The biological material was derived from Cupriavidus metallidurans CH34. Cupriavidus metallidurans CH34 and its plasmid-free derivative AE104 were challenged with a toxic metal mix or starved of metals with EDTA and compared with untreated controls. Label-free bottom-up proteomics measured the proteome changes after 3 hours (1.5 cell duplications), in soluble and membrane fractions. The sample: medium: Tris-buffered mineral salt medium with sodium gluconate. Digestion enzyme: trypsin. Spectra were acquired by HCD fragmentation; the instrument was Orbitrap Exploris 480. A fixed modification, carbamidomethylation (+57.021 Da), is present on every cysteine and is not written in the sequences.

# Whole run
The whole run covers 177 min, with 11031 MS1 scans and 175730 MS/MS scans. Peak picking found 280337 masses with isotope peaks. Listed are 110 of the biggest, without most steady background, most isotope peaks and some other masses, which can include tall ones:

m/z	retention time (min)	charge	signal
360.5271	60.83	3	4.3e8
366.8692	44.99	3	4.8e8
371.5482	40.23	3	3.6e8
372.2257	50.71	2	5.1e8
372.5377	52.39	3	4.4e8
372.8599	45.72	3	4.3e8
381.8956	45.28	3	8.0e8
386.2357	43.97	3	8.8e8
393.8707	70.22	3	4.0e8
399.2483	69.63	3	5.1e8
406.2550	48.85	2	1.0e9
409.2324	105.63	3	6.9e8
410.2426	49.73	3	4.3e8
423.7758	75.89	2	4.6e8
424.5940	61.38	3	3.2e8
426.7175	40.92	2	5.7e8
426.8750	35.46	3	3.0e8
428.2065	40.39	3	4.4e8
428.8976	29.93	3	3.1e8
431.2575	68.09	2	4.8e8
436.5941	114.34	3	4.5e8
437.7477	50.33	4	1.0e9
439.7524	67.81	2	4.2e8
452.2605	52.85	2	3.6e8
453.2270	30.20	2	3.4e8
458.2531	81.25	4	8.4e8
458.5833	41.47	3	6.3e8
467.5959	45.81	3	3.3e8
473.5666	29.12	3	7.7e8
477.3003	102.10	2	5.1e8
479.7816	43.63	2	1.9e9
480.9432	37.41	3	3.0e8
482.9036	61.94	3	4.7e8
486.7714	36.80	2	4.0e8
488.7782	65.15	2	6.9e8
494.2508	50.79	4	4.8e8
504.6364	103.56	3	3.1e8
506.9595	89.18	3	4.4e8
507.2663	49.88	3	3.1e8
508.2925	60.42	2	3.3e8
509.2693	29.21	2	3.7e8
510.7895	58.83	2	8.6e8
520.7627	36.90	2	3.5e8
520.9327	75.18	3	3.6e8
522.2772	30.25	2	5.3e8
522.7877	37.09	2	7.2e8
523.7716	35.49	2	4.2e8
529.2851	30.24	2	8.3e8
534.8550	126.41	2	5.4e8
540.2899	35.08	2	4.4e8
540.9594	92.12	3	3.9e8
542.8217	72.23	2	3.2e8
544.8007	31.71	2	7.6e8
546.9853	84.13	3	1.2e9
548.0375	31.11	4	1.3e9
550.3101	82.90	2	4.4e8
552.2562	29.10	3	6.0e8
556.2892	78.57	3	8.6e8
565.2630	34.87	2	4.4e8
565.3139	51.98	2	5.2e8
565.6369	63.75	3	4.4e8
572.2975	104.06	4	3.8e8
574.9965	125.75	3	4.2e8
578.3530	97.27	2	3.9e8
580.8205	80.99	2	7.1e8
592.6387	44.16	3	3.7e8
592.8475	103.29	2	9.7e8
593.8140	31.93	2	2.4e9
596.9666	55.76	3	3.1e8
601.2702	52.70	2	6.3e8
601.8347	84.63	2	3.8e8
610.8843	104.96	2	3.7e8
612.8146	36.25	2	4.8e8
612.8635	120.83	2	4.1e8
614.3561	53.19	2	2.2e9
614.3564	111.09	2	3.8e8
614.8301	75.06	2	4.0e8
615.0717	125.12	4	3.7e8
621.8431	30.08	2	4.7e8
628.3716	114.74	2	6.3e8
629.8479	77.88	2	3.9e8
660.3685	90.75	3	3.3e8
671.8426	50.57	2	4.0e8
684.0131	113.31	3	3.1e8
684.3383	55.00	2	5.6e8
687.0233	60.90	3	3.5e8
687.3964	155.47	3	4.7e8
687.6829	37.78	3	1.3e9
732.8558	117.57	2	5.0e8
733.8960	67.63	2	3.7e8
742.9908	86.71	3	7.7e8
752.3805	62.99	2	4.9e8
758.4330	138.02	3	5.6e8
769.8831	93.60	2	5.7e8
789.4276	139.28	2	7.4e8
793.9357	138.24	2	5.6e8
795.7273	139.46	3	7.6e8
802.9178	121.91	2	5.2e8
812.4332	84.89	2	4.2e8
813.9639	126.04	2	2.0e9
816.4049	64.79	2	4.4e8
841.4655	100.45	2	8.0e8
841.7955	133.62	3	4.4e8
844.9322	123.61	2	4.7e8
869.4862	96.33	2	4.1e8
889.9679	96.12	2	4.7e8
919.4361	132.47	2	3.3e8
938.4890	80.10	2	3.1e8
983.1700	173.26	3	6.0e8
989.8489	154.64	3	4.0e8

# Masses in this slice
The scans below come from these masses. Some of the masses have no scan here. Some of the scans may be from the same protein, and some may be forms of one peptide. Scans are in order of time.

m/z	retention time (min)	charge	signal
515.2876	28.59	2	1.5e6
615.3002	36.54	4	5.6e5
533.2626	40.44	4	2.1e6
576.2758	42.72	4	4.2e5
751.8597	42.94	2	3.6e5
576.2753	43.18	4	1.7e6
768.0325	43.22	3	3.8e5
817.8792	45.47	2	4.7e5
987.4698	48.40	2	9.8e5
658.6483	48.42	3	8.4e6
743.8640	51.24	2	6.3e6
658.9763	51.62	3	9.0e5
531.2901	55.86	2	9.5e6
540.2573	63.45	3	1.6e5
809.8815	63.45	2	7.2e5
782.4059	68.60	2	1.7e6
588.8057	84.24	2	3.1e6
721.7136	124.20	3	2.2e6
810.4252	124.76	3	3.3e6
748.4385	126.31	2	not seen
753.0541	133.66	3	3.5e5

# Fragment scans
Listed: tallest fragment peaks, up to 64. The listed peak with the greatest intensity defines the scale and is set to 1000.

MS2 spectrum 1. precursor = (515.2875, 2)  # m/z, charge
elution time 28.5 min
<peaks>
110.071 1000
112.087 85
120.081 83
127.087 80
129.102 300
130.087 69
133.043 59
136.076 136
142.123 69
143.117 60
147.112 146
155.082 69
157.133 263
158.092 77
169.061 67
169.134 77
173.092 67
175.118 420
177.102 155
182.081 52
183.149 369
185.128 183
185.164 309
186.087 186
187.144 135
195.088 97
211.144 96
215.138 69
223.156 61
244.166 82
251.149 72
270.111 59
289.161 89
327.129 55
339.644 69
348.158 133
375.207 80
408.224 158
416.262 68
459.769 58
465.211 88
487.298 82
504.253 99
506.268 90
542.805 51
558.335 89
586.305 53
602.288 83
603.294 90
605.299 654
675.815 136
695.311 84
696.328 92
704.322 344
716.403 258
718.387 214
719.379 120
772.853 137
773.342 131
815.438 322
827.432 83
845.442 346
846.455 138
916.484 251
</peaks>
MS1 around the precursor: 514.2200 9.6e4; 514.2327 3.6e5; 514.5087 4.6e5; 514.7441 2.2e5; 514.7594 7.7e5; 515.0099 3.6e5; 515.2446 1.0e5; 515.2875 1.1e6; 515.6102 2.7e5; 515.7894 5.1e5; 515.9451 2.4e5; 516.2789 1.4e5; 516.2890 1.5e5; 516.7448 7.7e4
Rank 1: IAEGTAAIQR
Assignment confidence: high
Peaks accounted for:
112.087: Imm-R-NH3
157.133: a2
158.092: y1-NH3
175.118: y1
185.128: b2
416.262: y3
487.298: y4
558.335: y5
716.403: y7
827.432: y8-H2O
845.442: y8
916.484: y9
Probably mixed in: LTPITSQNR (2+, m/z 515.29): b2 215.138, y2 289.161, y4 504.253, y5 605.299, y6 718.387, y7 815.438

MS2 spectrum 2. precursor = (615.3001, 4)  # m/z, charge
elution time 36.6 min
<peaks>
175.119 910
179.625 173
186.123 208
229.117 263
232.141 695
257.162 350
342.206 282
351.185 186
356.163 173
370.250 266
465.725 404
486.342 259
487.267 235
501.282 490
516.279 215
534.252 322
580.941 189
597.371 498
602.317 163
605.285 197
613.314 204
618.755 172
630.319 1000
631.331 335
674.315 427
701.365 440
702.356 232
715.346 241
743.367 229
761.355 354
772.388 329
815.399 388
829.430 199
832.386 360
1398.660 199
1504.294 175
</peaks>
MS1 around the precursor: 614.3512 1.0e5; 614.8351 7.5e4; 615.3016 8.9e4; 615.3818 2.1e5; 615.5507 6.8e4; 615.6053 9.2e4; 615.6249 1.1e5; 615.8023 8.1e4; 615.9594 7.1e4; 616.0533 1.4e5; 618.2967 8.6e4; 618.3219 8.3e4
Rank 1: RTSGVEAQSGGFTIHPNTDRN[Deamidated]GR
Assignment confidence: high
Peaks accounted for:
175.119: y1
232.141: y2
351.185: b7^2+
465.725: y8^2+
501.282: b5
534.252: y9^2+
630.319: b6
701.365: b7
743.367: y13^2+
815.399: y15^2+
829.430: b8

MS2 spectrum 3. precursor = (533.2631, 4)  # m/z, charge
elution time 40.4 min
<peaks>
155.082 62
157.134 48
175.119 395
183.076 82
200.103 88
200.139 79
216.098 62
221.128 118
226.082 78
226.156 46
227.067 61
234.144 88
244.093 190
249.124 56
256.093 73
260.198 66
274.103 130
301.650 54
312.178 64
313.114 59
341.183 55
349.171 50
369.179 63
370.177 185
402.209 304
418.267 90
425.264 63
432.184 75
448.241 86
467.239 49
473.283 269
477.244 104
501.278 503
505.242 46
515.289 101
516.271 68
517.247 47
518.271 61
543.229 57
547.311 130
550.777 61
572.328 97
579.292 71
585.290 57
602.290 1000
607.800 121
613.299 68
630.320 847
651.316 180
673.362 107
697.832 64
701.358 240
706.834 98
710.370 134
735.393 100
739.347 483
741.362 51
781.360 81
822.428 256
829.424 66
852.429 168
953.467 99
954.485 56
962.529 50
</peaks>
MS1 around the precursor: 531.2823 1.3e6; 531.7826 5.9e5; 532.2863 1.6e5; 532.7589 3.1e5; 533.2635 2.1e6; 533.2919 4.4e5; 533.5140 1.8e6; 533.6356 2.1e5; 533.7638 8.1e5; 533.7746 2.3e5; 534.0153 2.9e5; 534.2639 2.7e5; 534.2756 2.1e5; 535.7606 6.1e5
Against scan 2, this peptide measures about 328.15 Da lighter. The peaks in common include that scan's b5, b6, b7, b8 and y1. Moved by the same mass, divided by the ion's charge: scan 2's y8^2+ to 301.650 (y5^2+ here), y9^2+ to 370.177 (y6^2+ here), y13^2+ to 579.292 (y10^2+ here), y15^2+ to 651.316 (y12^2+ here).
Rank 1: RTSGVEAQSGGFTIHPNTDR
Assignment confidence: very high
Peaks accounted for:
175.119: y1
200.103: internal AQ
216.098: internal QS
221.128: internal FT-CO
249.124: internal FT
301.650: y5^2+
370.177: y6^2+
402.209: b4
473.283: a5
477.244: y8^2+
501.278: b5
505.242: y4
550.777: y9^2+
579.292: y10^2+
602.290: y5
607.800: y11^2+
613.299: b6-NH3
630.320: b6
651.316: y12^2+
673.362: a7
701.358: b7
706.834: y13-NH3^2+
739.347: y6
829.424: b8
852.429: y7
Probably mixed in: ENIYVVDSK (2+, m/z 533.77): y2 234.144, b2 244.093, y3 349.171, y4 448.241, y5 547.311, y6 710.370

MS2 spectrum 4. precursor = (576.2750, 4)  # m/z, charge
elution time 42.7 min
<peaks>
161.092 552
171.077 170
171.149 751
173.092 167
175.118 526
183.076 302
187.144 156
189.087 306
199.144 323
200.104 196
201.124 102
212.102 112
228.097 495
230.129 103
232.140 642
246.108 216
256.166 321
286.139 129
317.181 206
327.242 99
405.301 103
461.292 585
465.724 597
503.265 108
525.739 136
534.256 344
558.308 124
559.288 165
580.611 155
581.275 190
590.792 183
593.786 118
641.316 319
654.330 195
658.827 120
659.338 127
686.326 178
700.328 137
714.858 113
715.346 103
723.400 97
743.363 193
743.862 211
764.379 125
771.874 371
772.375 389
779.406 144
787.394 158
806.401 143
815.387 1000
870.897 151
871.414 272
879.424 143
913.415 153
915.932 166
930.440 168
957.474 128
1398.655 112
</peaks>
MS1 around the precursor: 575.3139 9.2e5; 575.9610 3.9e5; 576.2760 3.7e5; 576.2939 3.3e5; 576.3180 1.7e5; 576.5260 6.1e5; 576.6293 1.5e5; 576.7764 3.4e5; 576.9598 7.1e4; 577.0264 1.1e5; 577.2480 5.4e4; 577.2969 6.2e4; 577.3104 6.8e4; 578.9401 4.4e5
Against scan 2, the neutral mass is about 156.10 Da lighter. The peaks in common include that scan's y1, y2, y8^2+, y9^2+, y13^2+ and y15^2+.
Rank 1: TSGVEAQSGGFTIHPNTDRN[Deamidated]GR
Assignment confidence: very high
Peaks accounted for:
161.092: a2
171.077: b2-H2O
175.118: y1
189.087: b2
200.104: internal AQ
212.102: internal PN
228.097: b3-H2O
232.140: y2
246.108: b3
286.139: internal GVE
465.724: y8^2+
503.265: y4
525.739: y9-NH3^2+
534.256: y9^2+
590.792: y10^2+
641.316: y11^2+
686.326: y19^3+
714.858: y12^2+
743.363: y13^2+
743.862: y13^2+ 13C
771.874: y14^2+
772.375: y14^2+ 13C
815.387: y15^2+
870.897: y16-NH3^2+
879.424: y16^2+
913.415: y8-NH3
930.440: y8

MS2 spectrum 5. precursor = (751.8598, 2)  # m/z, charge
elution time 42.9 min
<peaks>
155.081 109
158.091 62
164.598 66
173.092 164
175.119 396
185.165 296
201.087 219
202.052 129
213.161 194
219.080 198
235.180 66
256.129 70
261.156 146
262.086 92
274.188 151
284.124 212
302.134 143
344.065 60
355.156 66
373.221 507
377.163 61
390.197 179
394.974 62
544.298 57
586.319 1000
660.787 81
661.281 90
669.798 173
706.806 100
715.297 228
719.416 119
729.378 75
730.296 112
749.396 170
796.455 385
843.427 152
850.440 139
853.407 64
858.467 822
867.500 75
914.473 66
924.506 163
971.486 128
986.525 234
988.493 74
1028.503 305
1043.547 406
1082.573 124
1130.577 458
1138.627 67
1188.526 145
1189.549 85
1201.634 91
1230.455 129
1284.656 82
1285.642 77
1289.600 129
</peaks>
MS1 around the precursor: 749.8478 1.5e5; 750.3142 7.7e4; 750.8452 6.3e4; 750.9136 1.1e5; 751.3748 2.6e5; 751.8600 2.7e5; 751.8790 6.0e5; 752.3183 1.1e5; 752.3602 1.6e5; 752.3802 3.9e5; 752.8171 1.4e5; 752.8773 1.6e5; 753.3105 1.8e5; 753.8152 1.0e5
Rank 1: AM[Oxidation]SDSAGAPIPVEGGK
Assignment confidence: very high
Peaks accounted for:
155.081: b2-CH4SO
219.080: b2
261.156: y3
390.197: y4
586.319: y6
796.455: y8
853.407: b10-CH4SO
867.500: y9
924.506: y10
1082.573: y12
1284.656: y14

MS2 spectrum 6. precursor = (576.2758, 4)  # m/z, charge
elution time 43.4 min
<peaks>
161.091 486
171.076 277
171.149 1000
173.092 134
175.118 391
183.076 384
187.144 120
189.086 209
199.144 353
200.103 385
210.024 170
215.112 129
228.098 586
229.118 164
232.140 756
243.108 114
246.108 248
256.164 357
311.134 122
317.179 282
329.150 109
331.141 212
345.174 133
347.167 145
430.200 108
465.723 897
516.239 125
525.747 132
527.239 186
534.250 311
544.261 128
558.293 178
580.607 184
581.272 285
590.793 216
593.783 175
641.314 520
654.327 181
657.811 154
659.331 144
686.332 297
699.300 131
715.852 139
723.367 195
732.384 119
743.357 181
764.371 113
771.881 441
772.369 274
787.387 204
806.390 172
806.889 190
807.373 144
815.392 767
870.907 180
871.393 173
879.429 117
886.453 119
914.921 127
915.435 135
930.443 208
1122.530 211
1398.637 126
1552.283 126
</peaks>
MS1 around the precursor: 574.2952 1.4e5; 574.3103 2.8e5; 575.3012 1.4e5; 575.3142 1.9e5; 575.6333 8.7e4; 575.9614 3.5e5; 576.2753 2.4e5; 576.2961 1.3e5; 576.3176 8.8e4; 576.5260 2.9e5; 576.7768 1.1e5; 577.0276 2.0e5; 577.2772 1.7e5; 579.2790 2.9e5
The same precursor as scan 4. The peaks in common include that scan's y9^2+, y10^2+, y11^2+, y13^2+, y14^2+, y15^2+, y16^2+ and y19^3+.
Rank 1: TSGVEAQSGGFTIHPNTDRN[Deamidated]GR
Assignment confidence: very high
Peaks accounted for:
161.091: a2
171.076: b2-H2O
175.118: y1
189.086: b2
200.103: internal AQ
215.112: y2-NH3
228.098: b3-H2O
229.118: internal VE
232.140: y2
246.108: b3
317.179: a4
345.174: b4
347.167: y3
465.723: y8^2+
525.747: y9-NH3^2+
527.239: b6-H2O
534.250: y9^2+
590.793: y10^2+
641.314: y11^2+
686.332: y19^3+
699.300: internal PNTDRN[Deamidated]
743.357: y13^2+
771.881: y14^2+
806.390: y15-H2O^2+
806.889: y15-NH3^2+
815.392: y15^2+
870.907: y16-NH3^2+
879.429: y16^2+
914.921: y17^2+
930.443: y8

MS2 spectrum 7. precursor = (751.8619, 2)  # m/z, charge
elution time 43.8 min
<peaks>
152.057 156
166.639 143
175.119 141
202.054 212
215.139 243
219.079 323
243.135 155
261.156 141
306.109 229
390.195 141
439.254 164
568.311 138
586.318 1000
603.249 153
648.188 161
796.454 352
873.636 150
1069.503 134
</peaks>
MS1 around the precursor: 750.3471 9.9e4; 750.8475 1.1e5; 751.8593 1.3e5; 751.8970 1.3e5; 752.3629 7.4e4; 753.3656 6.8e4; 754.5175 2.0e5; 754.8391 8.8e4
The same precursor as scan 5. The peaks in common include that scan's b2, y3, y4, y6 and y8.
Rank 1: AM[Oxidation]SDSAGAPIPVEGGK
Assignment confidence: high
Peaks accounted for:
219.079: b2
261.156: y3
306.109: b3
390.195: y4
439.254: internal IPVE
568.311: y6-H2O
586.318: y6
796.454: y8

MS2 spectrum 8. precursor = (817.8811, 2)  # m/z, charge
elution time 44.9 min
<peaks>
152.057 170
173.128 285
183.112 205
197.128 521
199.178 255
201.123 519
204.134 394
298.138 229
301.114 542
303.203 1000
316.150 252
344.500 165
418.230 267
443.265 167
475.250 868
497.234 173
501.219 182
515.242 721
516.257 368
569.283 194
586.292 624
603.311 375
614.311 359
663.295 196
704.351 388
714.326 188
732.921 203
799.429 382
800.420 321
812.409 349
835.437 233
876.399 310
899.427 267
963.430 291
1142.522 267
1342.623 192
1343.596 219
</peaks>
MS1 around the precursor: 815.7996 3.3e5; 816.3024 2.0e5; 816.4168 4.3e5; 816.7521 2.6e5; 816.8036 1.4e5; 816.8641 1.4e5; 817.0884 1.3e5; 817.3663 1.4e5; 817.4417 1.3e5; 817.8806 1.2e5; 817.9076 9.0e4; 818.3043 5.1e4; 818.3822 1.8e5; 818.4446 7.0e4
Rank 1: EVSLNESGGVM[Oxidation]PM[Oxidation]PR
Assignment confidence: high
Peaks accounted for:
201.123: a2
298.138: b3-H2O
316.150: b3
516.257: y4
663.295: y5
812.409: y8-CH4SO
876.399: y8
963.430: y9
1142.522: y11-CH4SO

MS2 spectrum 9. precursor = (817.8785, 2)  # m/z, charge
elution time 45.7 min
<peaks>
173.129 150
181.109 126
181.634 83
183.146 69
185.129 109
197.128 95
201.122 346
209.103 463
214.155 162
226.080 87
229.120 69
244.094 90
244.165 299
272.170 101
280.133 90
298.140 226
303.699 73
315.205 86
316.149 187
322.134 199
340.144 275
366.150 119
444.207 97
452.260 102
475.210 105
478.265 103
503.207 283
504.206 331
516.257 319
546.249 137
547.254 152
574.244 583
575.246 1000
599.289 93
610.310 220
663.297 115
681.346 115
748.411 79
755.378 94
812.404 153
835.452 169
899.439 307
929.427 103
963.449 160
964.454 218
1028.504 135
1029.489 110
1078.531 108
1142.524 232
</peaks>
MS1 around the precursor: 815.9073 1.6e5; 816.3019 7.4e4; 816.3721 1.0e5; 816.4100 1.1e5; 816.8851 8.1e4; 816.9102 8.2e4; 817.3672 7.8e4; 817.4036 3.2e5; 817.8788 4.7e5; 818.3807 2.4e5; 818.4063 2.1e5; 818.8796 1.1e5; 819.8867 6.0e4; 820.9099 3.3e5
Same precursor as scan 8. Recurring here: scan 8's b3, y4, y5 and y9.
Rank 1: EVSLNESGGVM[Oxidation]PM[Oxidation]PR
Assignment confidence: high
Peaks accounted for:
201.122: a2
229.120: b2
272.170: y2
298.140: b3-H2O
316.149: b3
452.260: y4-CH4SO
516.257: y4
663.297: y5
812.404: y8-CH4SO
899.439: y9-CH4SO
963.449: y9
1142.524: y11-CH4SO

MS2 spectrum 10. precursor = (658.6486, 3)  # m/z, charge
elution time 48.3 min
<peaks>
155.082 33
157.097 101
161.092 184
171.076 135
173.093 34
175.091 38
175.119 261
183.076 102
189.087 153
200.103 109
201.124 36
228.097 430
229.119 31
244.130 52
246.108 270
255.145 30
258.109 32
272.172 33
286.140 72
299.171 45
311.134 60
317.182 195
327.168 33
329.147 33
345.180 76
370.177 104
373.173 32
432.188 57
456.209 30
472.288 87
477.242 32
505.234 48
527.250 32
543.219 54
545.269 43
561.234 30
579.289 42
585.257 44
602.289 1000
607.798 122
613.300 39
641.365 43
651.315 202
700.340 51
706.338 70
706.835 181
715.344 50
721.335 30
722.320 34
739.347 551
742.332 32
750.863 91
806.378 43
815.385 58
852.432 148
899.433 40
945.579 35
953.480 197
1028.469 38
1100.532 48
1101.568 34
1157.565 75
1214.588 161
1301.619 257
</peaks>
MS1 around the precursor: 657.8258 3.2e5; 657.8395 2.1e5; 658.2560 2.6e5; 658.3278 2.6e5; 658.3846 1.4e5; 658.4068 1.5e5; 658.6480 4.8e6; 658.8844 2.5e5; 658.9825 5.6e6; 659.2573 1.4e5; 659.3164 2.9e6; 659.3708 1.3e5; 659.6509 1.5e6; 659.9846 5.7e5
Relative to scan 3, the neutral mass is about 156.10 Da lighter. The peaks in common include that scan's y5, y6, y6^2+, y7, y8^2+, y10^2+, y11^2+ and y12^2+. Moved by the same mass: scan 3's b4 to 246.108 (b3 here), b5 to 345.180 (b4 here).
Rank 1: TSGVEAQSGGFTIHPNTDR
Assignment confidence: very high
Peaks accounted for:
157.097: internal GV
161.092: a2
171.076: b2-H2O
175.119: y1
189.087: b2
200.103: internal AQ
201.124: internal VE-CO
228.097: b3-H2O
229.119: internal VE
244.130: internal SGV
246.108: b3
286.140: internal GVE
311.134: internal EAQ-H2O
317.182: a4
327.168: b4-H2O
329.147: internal EAQ
345.180: b4
370.177: y6^2+
373.173: internal SGVE
456.209: b5-H2O
477.242: y8^2+
505.234: y4
527.250: b6-H2O
579.289: y10^2+
585.257: y5-NH3
602.289: y5
607.798: y11^2+
651.315: y12^2+
706.338: y13-H2O^2+
706.835: y13-NH3^2+
715.344: y13^2+
721.335: y6-H2O
722.320: y6-NH3
739.347: y6
742.332: b8-H2O
750.863: y14^2+
806.378: y15-H2O^2+
815.385: y15^2+
852.432: y7
953.480: y8
1157.565: y10
1214.588: y11
1301.619: y12

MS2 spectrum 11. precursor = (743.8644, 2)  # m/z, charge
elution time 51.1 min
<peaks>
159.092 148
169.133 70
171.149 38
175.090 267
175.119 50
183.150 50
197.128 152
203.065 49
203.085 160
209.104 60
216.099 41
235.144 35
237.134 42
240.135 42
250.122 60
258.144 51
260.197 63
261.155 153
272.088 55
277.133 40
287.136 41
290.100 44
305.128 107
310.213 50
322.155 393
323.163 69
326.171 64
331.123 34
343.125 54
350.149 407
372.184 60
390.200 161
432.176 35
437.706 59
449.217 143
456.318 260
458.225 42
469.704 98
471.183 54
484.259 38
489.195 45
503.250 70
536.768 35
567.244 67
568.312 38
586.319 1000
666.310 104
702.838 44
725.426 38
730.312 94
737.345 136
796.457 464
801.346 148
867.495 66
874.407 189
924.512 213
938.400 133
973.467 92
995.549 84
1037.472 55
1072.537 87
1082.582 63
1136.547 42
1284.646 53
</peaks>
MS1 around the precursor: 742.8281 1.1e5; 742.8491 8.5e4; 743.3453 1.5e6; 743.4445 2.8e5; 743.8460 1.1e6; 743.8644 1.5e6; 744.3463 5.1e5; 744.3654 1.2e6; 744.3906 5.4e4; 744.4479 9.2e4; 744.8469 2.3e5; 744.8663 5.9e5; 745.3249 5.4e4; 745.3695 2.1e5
Relative to scan 5, this peptide measures about 15.99 Da lighter. Recurring here: that scan's y3, y4, y6, y8, y9, y10, y12 and y14. Shifted by that mass: that scan's b2 to 203.085.
Rank 1: AMSDSAGAPIPVEGGK
Assignment confidence: very high
Peaks accounted for:
175.090: a2
203.085: b2
216.099: internal SAG
261.155: y3
272.088: internal SDS-H2O
287.136: internal SAGA
290.100: internal SDS
310.213: internal IPV
326.171: internal PVE
331.123: internal DSAG
372.184: y4-H2O
390.200: y4
568.312: y6-H2O
586.319: y6
796.457: y8
867.495: y9
924.512: y10
995.549: y11
1082.582: y12
1284.646: y14

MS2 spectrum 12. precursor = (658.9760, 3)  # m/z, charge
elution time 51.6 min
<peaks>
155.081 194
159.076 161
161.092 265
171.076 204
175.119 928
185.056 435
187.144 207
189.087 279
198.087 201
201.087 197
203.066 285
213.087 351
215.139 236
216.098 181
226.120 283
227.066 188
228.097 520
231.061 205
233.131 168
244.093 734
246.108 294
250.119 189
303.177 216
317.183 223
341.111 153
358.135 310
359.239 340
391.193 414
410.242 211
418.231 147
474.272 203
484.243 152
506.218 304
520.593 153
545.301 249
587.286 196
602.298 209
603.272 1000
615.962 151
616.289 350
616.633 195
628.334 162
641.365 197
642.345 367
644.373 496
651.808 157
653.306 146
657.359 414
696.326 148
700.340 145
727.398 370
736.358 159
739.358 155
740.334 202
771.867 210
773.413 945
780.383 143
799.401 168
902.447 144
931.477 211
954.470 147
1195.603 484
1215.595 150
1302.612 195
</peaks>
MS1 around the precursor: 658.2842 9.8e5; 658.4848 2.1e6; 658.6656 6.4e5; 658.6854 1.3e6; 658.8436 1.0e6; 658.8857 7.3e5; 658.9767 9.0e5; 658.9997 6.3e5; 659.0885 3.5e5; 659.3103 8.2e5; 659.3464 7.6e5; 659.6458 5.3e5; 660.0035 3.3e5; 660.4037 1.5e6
Compared with scan 10, this peptide measures about 0.98 Da heavier. The peaks in common include scan 10's b2, b3 and y1. Shifted by that mass: that scan's y4 to 506.218, y5 to 603.272, y6 to 740.334, y8 to 954.470, y11 to 1215.595.
Rank 1: TSGVEAQSGGFTIHPN[Deamidated]TDR
Assignment confidence: very high
Peaks accounted for:
161.092: a2
171.076: b2-H2O
175.119: y1
189.087: b2
228.097: b3-H2O
246.108: b3
391.193: y3
506.218: y4
603.272: y5
651.808: y12^2+
653.306: precursor-NH3^3+
740.334: y6
954.470: y8
1215.595: y11
1302.612: y12

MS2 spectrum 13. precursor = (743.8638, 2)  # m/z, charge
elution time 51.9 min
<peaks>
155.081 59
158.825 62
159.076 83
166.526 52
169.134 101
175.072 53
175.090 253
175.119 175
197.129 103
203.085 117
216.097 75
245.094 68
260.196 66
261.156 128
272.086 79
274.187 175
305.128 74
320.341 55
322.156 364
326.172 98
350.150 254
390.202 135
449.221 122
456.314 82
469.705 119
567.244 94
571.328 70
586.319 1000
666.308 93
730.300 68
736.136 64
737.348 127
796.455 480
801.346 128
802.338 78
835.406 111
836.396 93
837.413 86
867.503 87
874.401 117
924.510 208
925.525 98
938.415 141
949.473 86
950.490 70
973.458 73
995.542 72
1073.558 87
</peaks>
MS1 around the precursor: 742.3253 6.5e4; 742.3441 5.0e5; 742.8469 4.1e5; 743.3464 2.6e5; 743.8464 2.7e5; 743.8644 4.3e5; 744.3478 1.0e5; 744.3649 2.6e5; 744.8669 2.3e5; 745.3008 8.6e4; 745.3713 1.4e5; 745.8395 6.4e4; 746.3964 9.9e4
The same precursor as scan 11. Shared peaks include that scan's b2, y3, y4, y6, y8, y9, y10 and y11.
Rank 1: AMSDSAGAPIPVEGGK
Assignment confidence: very high
Peaks accounted for:
175.090: a2
203.085: b2
216.097: internal SAG
261.156: y3
326.172: internal PVE
390.202: y4
586.319: y6
796.455: y8
867.503: y9
924.510: y10
995.542: y11

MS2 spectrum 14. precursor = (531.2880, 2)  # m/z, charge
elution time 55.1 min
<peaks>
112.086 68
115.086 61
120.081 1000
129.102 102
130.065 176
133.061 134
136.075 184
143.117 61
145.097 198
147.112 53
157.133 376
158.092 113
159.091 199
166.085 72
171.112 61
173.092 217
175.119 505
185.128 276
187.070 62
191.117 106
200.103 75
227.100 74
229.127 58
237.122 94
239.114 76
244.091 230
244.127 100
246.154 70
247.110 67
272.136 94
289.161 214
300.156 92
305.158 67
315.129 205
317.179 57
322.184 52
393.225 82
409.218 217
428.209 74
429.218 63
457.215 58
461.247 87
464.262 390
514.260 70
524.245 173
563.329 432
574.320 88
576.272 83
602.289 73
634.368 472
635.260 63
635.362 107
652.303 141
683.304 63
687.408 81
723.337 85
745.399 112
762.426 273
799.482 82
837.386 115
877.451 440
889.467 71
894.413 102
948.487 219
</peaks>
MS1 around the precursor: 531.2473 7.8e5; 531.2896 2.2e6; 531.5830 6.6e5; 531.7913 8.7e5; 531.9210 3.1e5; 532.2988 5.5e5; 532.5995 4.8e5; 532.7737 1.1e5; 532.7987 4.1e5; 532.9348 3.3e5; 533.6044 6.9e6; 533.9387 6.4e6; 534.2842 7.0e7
Rank 1: LADQAVAAFR
Assignment confidence: very high
Peaks accounted for:
112.086: Imm-R-NH3
120.081: Imm-F
143.117: internal AV-CO
157.133: a2
158.092: y1-NH3
171.112: internal AV
175.119: y1
185.128: b2
187.070: internal AD
200.103: internal QA
244.091: internal DQ
300.156: b3
305.158: y2-NH3
315.129: internal ADQ
322.184: y2
393.225: y3
428.209: b4
464.262: y4
563.329: y5
634.368: y6
745.399: y7-NH3
762.426: y7
877.451: y8
948.487: y9
Probably mixed in: FATHPEWAQDYAR (3+, m/z 531.25): y2 246.154, y3 409.218, b4 457.215, y4 524.245, y5 652.303, y6 723.337

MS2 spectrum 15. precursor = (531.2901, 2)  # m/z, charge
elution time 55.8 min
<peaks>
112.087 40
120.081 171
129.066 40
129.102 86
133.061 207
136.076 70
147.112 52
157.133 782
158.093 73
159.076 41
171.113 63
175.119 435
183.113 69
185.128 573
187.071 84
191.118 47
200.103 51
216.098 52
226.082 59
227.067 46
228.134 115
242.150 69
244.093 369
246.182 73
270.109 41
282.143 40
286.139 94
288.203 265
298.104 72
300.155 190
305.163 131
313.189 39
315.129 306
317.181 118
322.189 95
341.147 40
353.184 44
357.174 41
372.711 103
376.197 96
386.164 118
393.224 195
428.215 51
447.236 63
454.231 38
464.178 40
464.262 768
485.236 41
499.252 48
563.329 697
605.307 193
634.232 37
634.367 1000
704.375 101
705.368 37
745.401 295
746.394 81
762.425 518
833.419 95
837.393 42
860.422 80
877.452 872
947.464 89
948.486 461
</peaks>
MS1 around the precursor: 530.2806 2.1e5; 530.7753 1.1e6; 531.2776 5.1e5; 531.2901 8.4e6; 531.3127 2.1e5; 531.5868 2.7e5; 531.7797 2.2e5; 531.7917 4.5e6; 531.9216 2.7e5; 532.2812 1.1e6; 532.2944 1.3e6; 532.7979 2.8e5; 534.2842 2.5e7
Same precursor as scan 14. The peaks in common include that scan's y2, y3, y4, y5, y6, y7, y8 and y9.
Rank 1: LADQAVAAFR
Assignment confidence: very high
Peaks accounted for:
112.087: Imm-R-NH3
120.081: Imm-F
157.133: a2
158.093: y1-NH3
159.076: internal AD-CO
171.113: internal AV
175.119: y1
185.128: b2
187.071: internal AD
200.103: internal QA
216.098: internal DQ-CO
242.150: internal AVA
244.093: internal DQ
282.143: b3-H2O
300.155: b3
305.163: y2-NH3
313.189: internal AVAA
315.129: internal ADQ
322.189: y2
376.197: y3-NH3
386.164: internal ADQA
393.224: y3
428.215: b4
447.236: y4-NH3
464.262: y4
499.252: b5
563.329: y5
634.367: y6
745.401: y7-NH3
762.425: y7
860.422: y8-NH3
877.452: y8
948.486: y9
Probably mixed in: INEVAMDLR (2+, m/z 530.78): b2 228.134, y2 288.203, b3 357.174, y5 605.307, y6 704.375, y7 833.419, y8 947.464

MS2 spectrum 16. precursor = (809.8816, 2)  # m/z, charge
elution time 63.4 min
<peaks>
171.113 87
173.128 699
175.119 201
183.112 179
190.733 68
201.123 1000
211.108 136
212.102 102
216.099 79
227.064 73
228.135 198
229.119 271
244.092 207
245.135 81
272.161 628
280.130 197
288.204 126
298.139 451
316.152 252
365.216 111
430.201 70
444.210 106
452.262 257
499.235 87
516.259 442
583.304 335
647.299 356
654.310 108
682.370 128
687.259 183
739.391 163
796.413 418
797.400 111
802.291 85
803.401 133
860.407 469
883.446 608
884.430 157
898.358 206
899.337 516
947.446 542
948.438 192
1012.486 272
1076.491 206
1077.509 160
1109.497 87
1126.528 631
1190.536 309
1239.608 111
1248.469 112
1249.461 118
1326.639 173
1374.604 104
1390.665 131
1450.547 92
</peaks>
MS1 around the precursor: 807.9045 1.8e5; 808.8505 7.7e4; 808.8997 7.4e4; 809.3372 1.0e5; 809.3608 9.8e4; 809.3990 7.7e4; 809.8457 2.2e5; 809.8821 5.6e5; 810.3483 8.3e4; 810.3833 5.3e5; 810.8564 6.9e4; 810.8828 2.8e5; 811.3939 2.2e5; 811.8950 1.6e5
Compared with scan 9, the neutral mass is about 15.99 Da lighter. Shared peaks include that scan's b2, b3 and y4. Moved by the same mass: scan 9's y5 to 647.299, y9 to 947.446.
Rank 1: EVSLNESGGVMPM[Oxidation]PR
Assignment confidence: very high
Peaks accounted for:
175.119: y1
201.123: a2
211.108: b2-H2O
229.119: b2
298.139: b3-H2O
316.152: b3
444.210: internal SLNE
452.262: y4-CH4SO
499.235: y4-NH3
516.259: y4
583.304: y5-CH4SO
647.299: y5
654.310: b6-H2O
682.370: y6-CH4SO
739.391: y7-CH4SO
796.413: y8-CH4SO
803.401: y7
860.407: y8
883.446: y9-CH4SO
947.446: y9
1012.486: y10-CH4SO
1076.491: y10
1126.528: y11-CH4SO
1190.536: y11
1390.665: y13

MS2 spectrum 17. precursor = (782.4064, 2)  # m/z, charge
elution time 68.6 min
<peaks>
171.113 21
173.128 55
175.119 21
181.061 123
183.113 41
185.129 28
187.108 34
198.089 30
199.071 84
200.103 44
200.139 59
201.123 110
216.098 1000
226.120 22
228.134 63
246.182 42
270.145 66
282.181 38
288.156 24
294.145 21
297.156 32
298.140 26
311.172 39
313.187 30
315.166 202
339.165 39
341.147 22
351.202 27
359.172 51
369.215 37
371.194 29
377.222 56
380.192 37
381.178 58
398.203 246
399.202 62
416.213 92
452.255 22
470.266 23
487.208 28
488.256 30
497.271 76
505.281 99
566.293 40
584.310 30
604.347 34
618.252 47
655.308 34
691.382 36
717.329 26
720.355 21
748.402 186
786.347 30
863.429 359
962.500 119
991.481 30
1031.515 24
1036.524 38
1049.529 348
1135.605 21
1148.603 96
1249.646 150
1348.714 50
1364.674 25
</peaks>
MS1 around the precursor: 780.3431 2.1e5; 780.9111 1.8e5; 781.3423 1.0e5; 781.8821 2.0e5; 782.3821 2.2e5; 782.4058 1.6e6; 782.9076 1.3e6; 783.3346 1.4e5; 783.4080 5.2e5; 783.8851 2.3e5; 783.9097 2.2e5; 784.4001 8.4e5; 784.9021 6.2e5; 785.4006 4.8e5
Rank 1: SQVTVSVN[Deamidated]GSVQMVK
Assignment confidence: very high
Peaks accounted for:
173.128: internal VT-CO
183.113: internal VT-H2O
187.108: internal VS
198.089: b2-H2O
199.071: b2-NH3
200.139: internal QV-CO
201.123: internal VT
216.098: b2
228.134: internal QV
246.182: y2
270.145: internal TVS-H2O
288.156: internal TVS
297.156: b3-H2O
298.140: b3-NH3
315.166: b3
359.172: internal VQM
377.222: y3
398.203: b4-H2O
416.213: b4
488.256: y4-NH3
497.271: b5-H2O
505.281: y4
566.293: y11-NH3^2+
604.347: y5
691.382: y6
748.402: y7
863.429: y8
962.500: y9
1031.515: y10-H2O
1049.529: y10
1148.603: y11
1249.646: y12
1348.714: y13

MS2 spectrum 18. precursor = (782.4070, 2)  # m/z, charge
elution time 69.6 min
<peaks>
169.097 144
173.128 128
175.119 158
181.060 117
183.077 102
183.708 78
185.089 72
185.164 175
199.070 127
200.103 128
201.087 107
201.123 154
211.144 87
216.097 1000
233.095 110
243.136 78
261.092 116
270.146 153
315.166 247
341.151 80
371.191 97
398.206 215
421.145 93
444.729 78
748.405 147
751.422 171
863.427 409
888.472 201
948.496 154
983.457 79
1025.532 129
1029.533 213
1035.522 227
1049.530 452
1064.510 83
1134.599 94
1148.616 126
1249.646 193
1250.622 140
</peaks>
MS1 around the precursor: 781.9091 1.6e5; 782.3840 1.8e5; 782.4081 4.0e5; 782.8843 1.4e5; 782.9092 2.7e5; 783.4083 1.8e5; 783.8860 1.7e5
The same precursor as scan 17. Shared peaks include scan 17's b2, b3, y7, y8, y10 and y12.
Rank 1: SQVTVSVN[Deamidated]GSVQMVK
Assignment confidence: high
Peaks accounted for:
173.128: internal VT-CO
199.070: b2-NH3
201.123: internal VT
216.097: b2
315.166: b3
398.206: b4-H2O
748.405: y7
863.427: y8
1049.530: y10
1249.646: y12

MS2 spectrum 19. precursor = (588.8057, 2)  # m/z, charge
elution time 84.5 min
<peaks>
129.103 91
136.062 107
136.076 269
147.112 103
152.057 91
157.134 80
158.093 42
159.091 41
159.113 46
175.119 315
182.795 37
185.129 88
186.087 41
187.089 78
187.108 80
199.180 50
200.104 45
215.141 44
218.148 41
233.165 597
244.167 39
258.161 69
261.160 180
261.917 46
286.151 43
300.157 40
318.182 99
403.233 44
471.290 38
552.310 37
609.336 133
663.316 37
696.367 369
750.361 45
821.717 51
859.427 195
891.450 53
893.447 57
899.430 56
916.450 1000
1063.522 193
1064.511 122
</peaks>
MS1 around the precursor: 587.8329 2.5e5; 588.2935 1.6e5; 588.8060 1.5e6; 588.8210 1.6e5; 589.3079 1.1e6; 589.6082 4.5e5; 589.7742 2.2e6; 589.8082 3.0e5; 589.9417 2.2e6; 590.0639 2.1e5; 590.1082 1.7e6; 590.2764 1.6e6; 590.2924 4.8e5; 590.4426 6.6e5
Rank 1: LFGYSGYTIR
Assignment confidence: very high
Peaks accounted for:
136.076: Imm-Y
158.093: y1-NH3
175.119: y1
215.141: internal TI
233.165: a2
261.160: b2
318.182: b3
552.310: y4
609.336: y5
696.367: y6
859.427: y7
899.430: y8-NH3
916.450: y8
1063.522: y9

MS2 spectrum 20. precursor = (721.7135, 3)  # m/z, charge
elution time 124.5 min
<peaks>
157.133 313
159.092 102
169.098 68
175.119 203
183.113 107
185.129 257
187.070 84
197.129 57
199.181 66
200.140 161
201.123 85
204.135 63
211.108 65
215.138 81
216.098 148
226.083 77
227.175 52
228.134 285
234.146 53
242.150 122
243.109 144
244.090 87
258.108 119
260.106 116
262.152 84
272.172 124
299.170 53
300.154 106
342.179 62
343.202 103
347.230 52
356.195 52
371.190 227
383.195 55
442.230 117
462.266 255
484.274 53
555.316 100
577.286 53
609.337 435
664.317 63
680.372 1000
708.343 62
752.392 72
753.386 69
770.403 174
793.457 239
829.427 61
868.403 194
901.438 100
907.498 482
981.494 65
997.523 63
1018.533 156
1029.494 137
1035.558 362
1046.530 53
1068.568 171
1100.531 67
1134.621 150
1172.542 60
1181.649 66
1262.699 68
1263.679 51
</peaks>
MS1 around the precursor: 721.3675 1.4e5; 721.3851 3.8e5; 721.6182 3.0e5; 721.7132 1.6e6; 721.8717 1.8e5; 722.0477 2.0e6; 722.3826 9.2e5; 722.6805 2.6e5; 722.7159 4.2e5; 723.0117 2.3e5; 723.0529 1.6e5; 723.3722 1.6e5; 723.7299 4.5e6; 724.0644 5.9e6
Rank 1: LAGELASQMQVQNIAFSLSR
Assignment confidence: very high
Peaks accounted for:
157.133: a2
175.119: y1
183.113: internal SL-H2O
185.129: b2
187.070: internal GE
200.140: internal QV-CO
201.123: internal SL
216.098: internal SQ
228.134: internal QV
242.150: b3
243.109: internal QN
258.108: internal AGE
260.106: internal QM
262.152: y2
299.170: internal NIA
300.154: internal GEL
342.179: internal VQN
356.195: internal QVQ
371.190: b4
462.266: y4
484.274: b5
555.316: b6
609.337: y5
680.372: y6
752.392: b8-H2O
753.386: b8-NH3
770.403: b8
793.457: y7
901.438: b9
907.498: y8
981.494: y18-NH3^2+
1018.533: y9-NH3
1029.494: b10
1035.558: y9
1134.621: y10
1262.699: y11

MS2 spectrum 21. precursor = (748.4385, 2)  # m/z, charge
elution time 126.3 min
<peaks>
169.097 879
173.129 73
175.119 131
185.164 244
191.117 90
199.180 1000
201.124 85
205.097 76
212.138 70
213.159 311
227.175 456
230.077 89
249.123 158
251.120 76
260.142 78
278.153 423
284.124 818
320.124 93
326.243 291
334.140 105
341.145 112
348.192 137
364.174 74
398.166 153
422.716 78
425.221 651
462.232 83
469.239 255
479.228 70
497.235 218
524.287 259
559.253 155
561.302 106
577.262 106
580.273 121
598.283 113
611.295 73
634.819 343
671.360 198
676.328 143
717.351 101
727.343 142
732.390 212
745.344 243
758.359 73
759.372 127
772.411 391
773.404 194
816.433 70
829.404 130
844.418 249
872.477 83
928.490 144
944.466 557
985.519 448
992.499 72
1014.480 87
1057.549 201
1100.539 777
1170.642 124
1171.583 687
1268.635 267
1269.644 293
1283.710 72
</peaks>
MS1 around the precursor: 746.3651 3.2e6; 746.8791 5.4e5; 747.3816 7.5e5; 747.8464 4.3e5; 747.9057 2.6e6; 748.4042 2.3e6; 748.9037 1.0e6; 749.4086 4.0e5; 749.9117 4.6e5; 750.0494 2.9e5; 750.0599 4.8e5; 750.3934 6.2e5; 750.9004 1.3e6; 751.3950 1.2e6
Rank 1: LVILLPDSIEEVR
Assignment confidence: very high
Peaks accounted for:
175.119: y1
185.164: a2
213.159: b2
326.243: b3
732.390: y6
829.404: y7-H2O
944.466: y8
1057.549: y9
1170.642: y10
1283.710: y11

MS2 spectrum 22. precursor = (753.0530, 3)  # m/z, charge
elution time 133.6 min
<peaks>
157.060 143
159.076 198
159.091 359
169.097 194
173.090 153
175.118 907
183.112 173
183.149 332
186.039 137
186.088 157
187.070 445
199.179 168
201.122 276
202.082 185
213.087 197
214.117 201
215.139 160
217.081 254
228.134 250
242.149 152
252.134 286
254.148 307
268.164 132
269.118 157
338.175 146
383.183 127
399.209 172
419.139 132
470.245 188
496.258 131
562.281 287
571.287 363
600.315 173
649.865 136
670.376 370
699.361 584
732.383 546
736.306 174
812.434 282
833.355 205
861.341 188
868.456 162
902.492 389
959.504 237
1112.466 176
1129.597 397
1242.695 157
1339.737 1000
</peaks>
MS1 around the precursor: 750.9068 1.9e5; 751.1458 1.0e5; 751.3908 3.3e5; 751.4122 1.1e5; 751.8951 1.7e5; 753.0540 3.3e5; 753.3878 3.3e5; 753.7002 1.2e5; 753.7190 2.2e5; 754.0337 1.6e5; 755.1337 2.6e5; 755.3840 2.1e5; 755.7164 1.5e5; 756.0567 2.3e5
Rank 1: EGITN[Deamidated]SSEVPLGLFLQTASHR
Assignment confidence: high
Peaks accounted for:
159.076: a2
173.090: internal TA
175.118: y1
187.070: b2
215.139: internal IT
217.081: internal TN[Deamidated]
242.149: internal LQ
268.164: internal PLG
399.209: y3
419.139: internal N[Deamidated]SSE
470.245: y4
571.287: y5
670.376: y12^2+
699.361: y6
812.434: y7
959.504: y8
1129.597: y10
1242.695: y11
1339.737: y12

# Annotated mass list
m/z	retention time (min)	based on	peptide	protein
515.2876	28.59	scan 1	IAEGTAAIQR	Protein SirB1 N-terminal domain-containing protein (Q1LJ97)
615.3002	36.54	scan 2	RTSGVEAQSGGFTIHPNTDRN[Deamidated]GR	Periplasmic or secreted protein (Q1LJL0)
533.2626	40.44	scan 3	RTSGVEAQSGGFTIHPNTDR	Periplasmic or secreted protein (Q1LJL0)
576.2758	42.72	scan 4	TSGVEAQSGGFTIHPNTDRN[Deamidated]GR	Periplasmic or secreted protein (Q1LJL0)
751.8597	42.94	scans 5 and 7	AM[Oxidation]SDSAGAPIPVEGGK	Periplasmic or secreted protein (Q1LJL0)
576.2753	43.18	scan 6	TSGVEAQSGGFTIHPNTDRN[Deamidated]GR	Periplasmic or secreted protein (Q1LJL0)
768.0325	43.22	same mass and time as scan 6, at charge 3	TSGVEAQSGGFTIHPNTDRN[Deamidated]GR	Periplasmic or secreted protein (Q1LJL0)
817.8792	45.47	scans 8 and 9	EVSLNESGGVM[Oxidation]PM[Oxidation]PR	Periplasmic or secreted protein (Q1LJL0)
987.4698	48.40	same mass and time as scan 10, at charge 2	TSGVEAQSGGFTIHPNTDR	Periplasmic or secreted protein (Q1LJL0)
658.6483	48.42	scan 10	TSGVEAQSGGFTIHPNTDR	Periplasmic or secreted protein (Q1LJL0)
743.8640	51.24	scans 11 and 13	AMSDSAGAPIPVEGGK	Periplasmic or secreted protein (Q1LJL0)
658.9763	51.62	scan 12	TSGVEAQSGGFTIHPN[Deamidated]TDR	Periplasmic or secreted protein (Q1LJL0)
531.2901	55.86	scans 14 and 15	LADQAVAAFR	Periplasmic or secreted protein (Q1LJL0)
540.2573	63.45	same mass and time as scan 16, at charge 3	EVSLNESGGVMPM[Oxidation]PR	Periplasmic or secreted protein (Q1LJL0)
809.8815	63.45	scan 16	EVSLNESGGVMPM[Oxidation]PR	Periplasmic or secreted protein (Q1LJL0)
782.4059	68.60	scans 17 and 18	SQVTVSVN[Deamidated]GSVQMVK	Periplasmic or secreted protein (Q1LJL0)
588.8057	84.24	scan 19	LFGYSGYTIR	Periplasmic or secreted protein (Q1LJL0)
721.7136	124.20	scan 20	LAGELASQMQVQNIAFSLSR	Periplasmic or secreted protein (Q1LJL0)
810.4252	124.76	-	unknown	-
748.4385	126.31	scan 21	LVILLPDSIEEVR	Protein SirB1 N-terminal domain-containing protein (Q1LJ97)
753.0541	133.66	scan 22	EGITN[Deamidated]SSEVPLGLFLQTASHR	Protein SirB1 N-terminal domain-containing protein (Q1LJ97)

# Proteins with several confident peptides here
- Scans 1, 21 and 22: 3 peptides of Protein SirB1 N-terminal domain-containing protein (Rmet_2906, Q1LJ97). These scans cover residues 57-66, 170-190 and 220-232 of its 282 residues.
- Scans 2, 3, 4, 5, 6, 7, 8, 9, 10, 11, 12, 13, 14, 15, 16, 17, 18, 19 and 20: 10 peptides of Periplasmic or secreted protein (Rmet_2793, Q1LJL0). These scans cover residues 77-99, 122-141, 151-160, 169-193 and 199-229 of its 229 residues.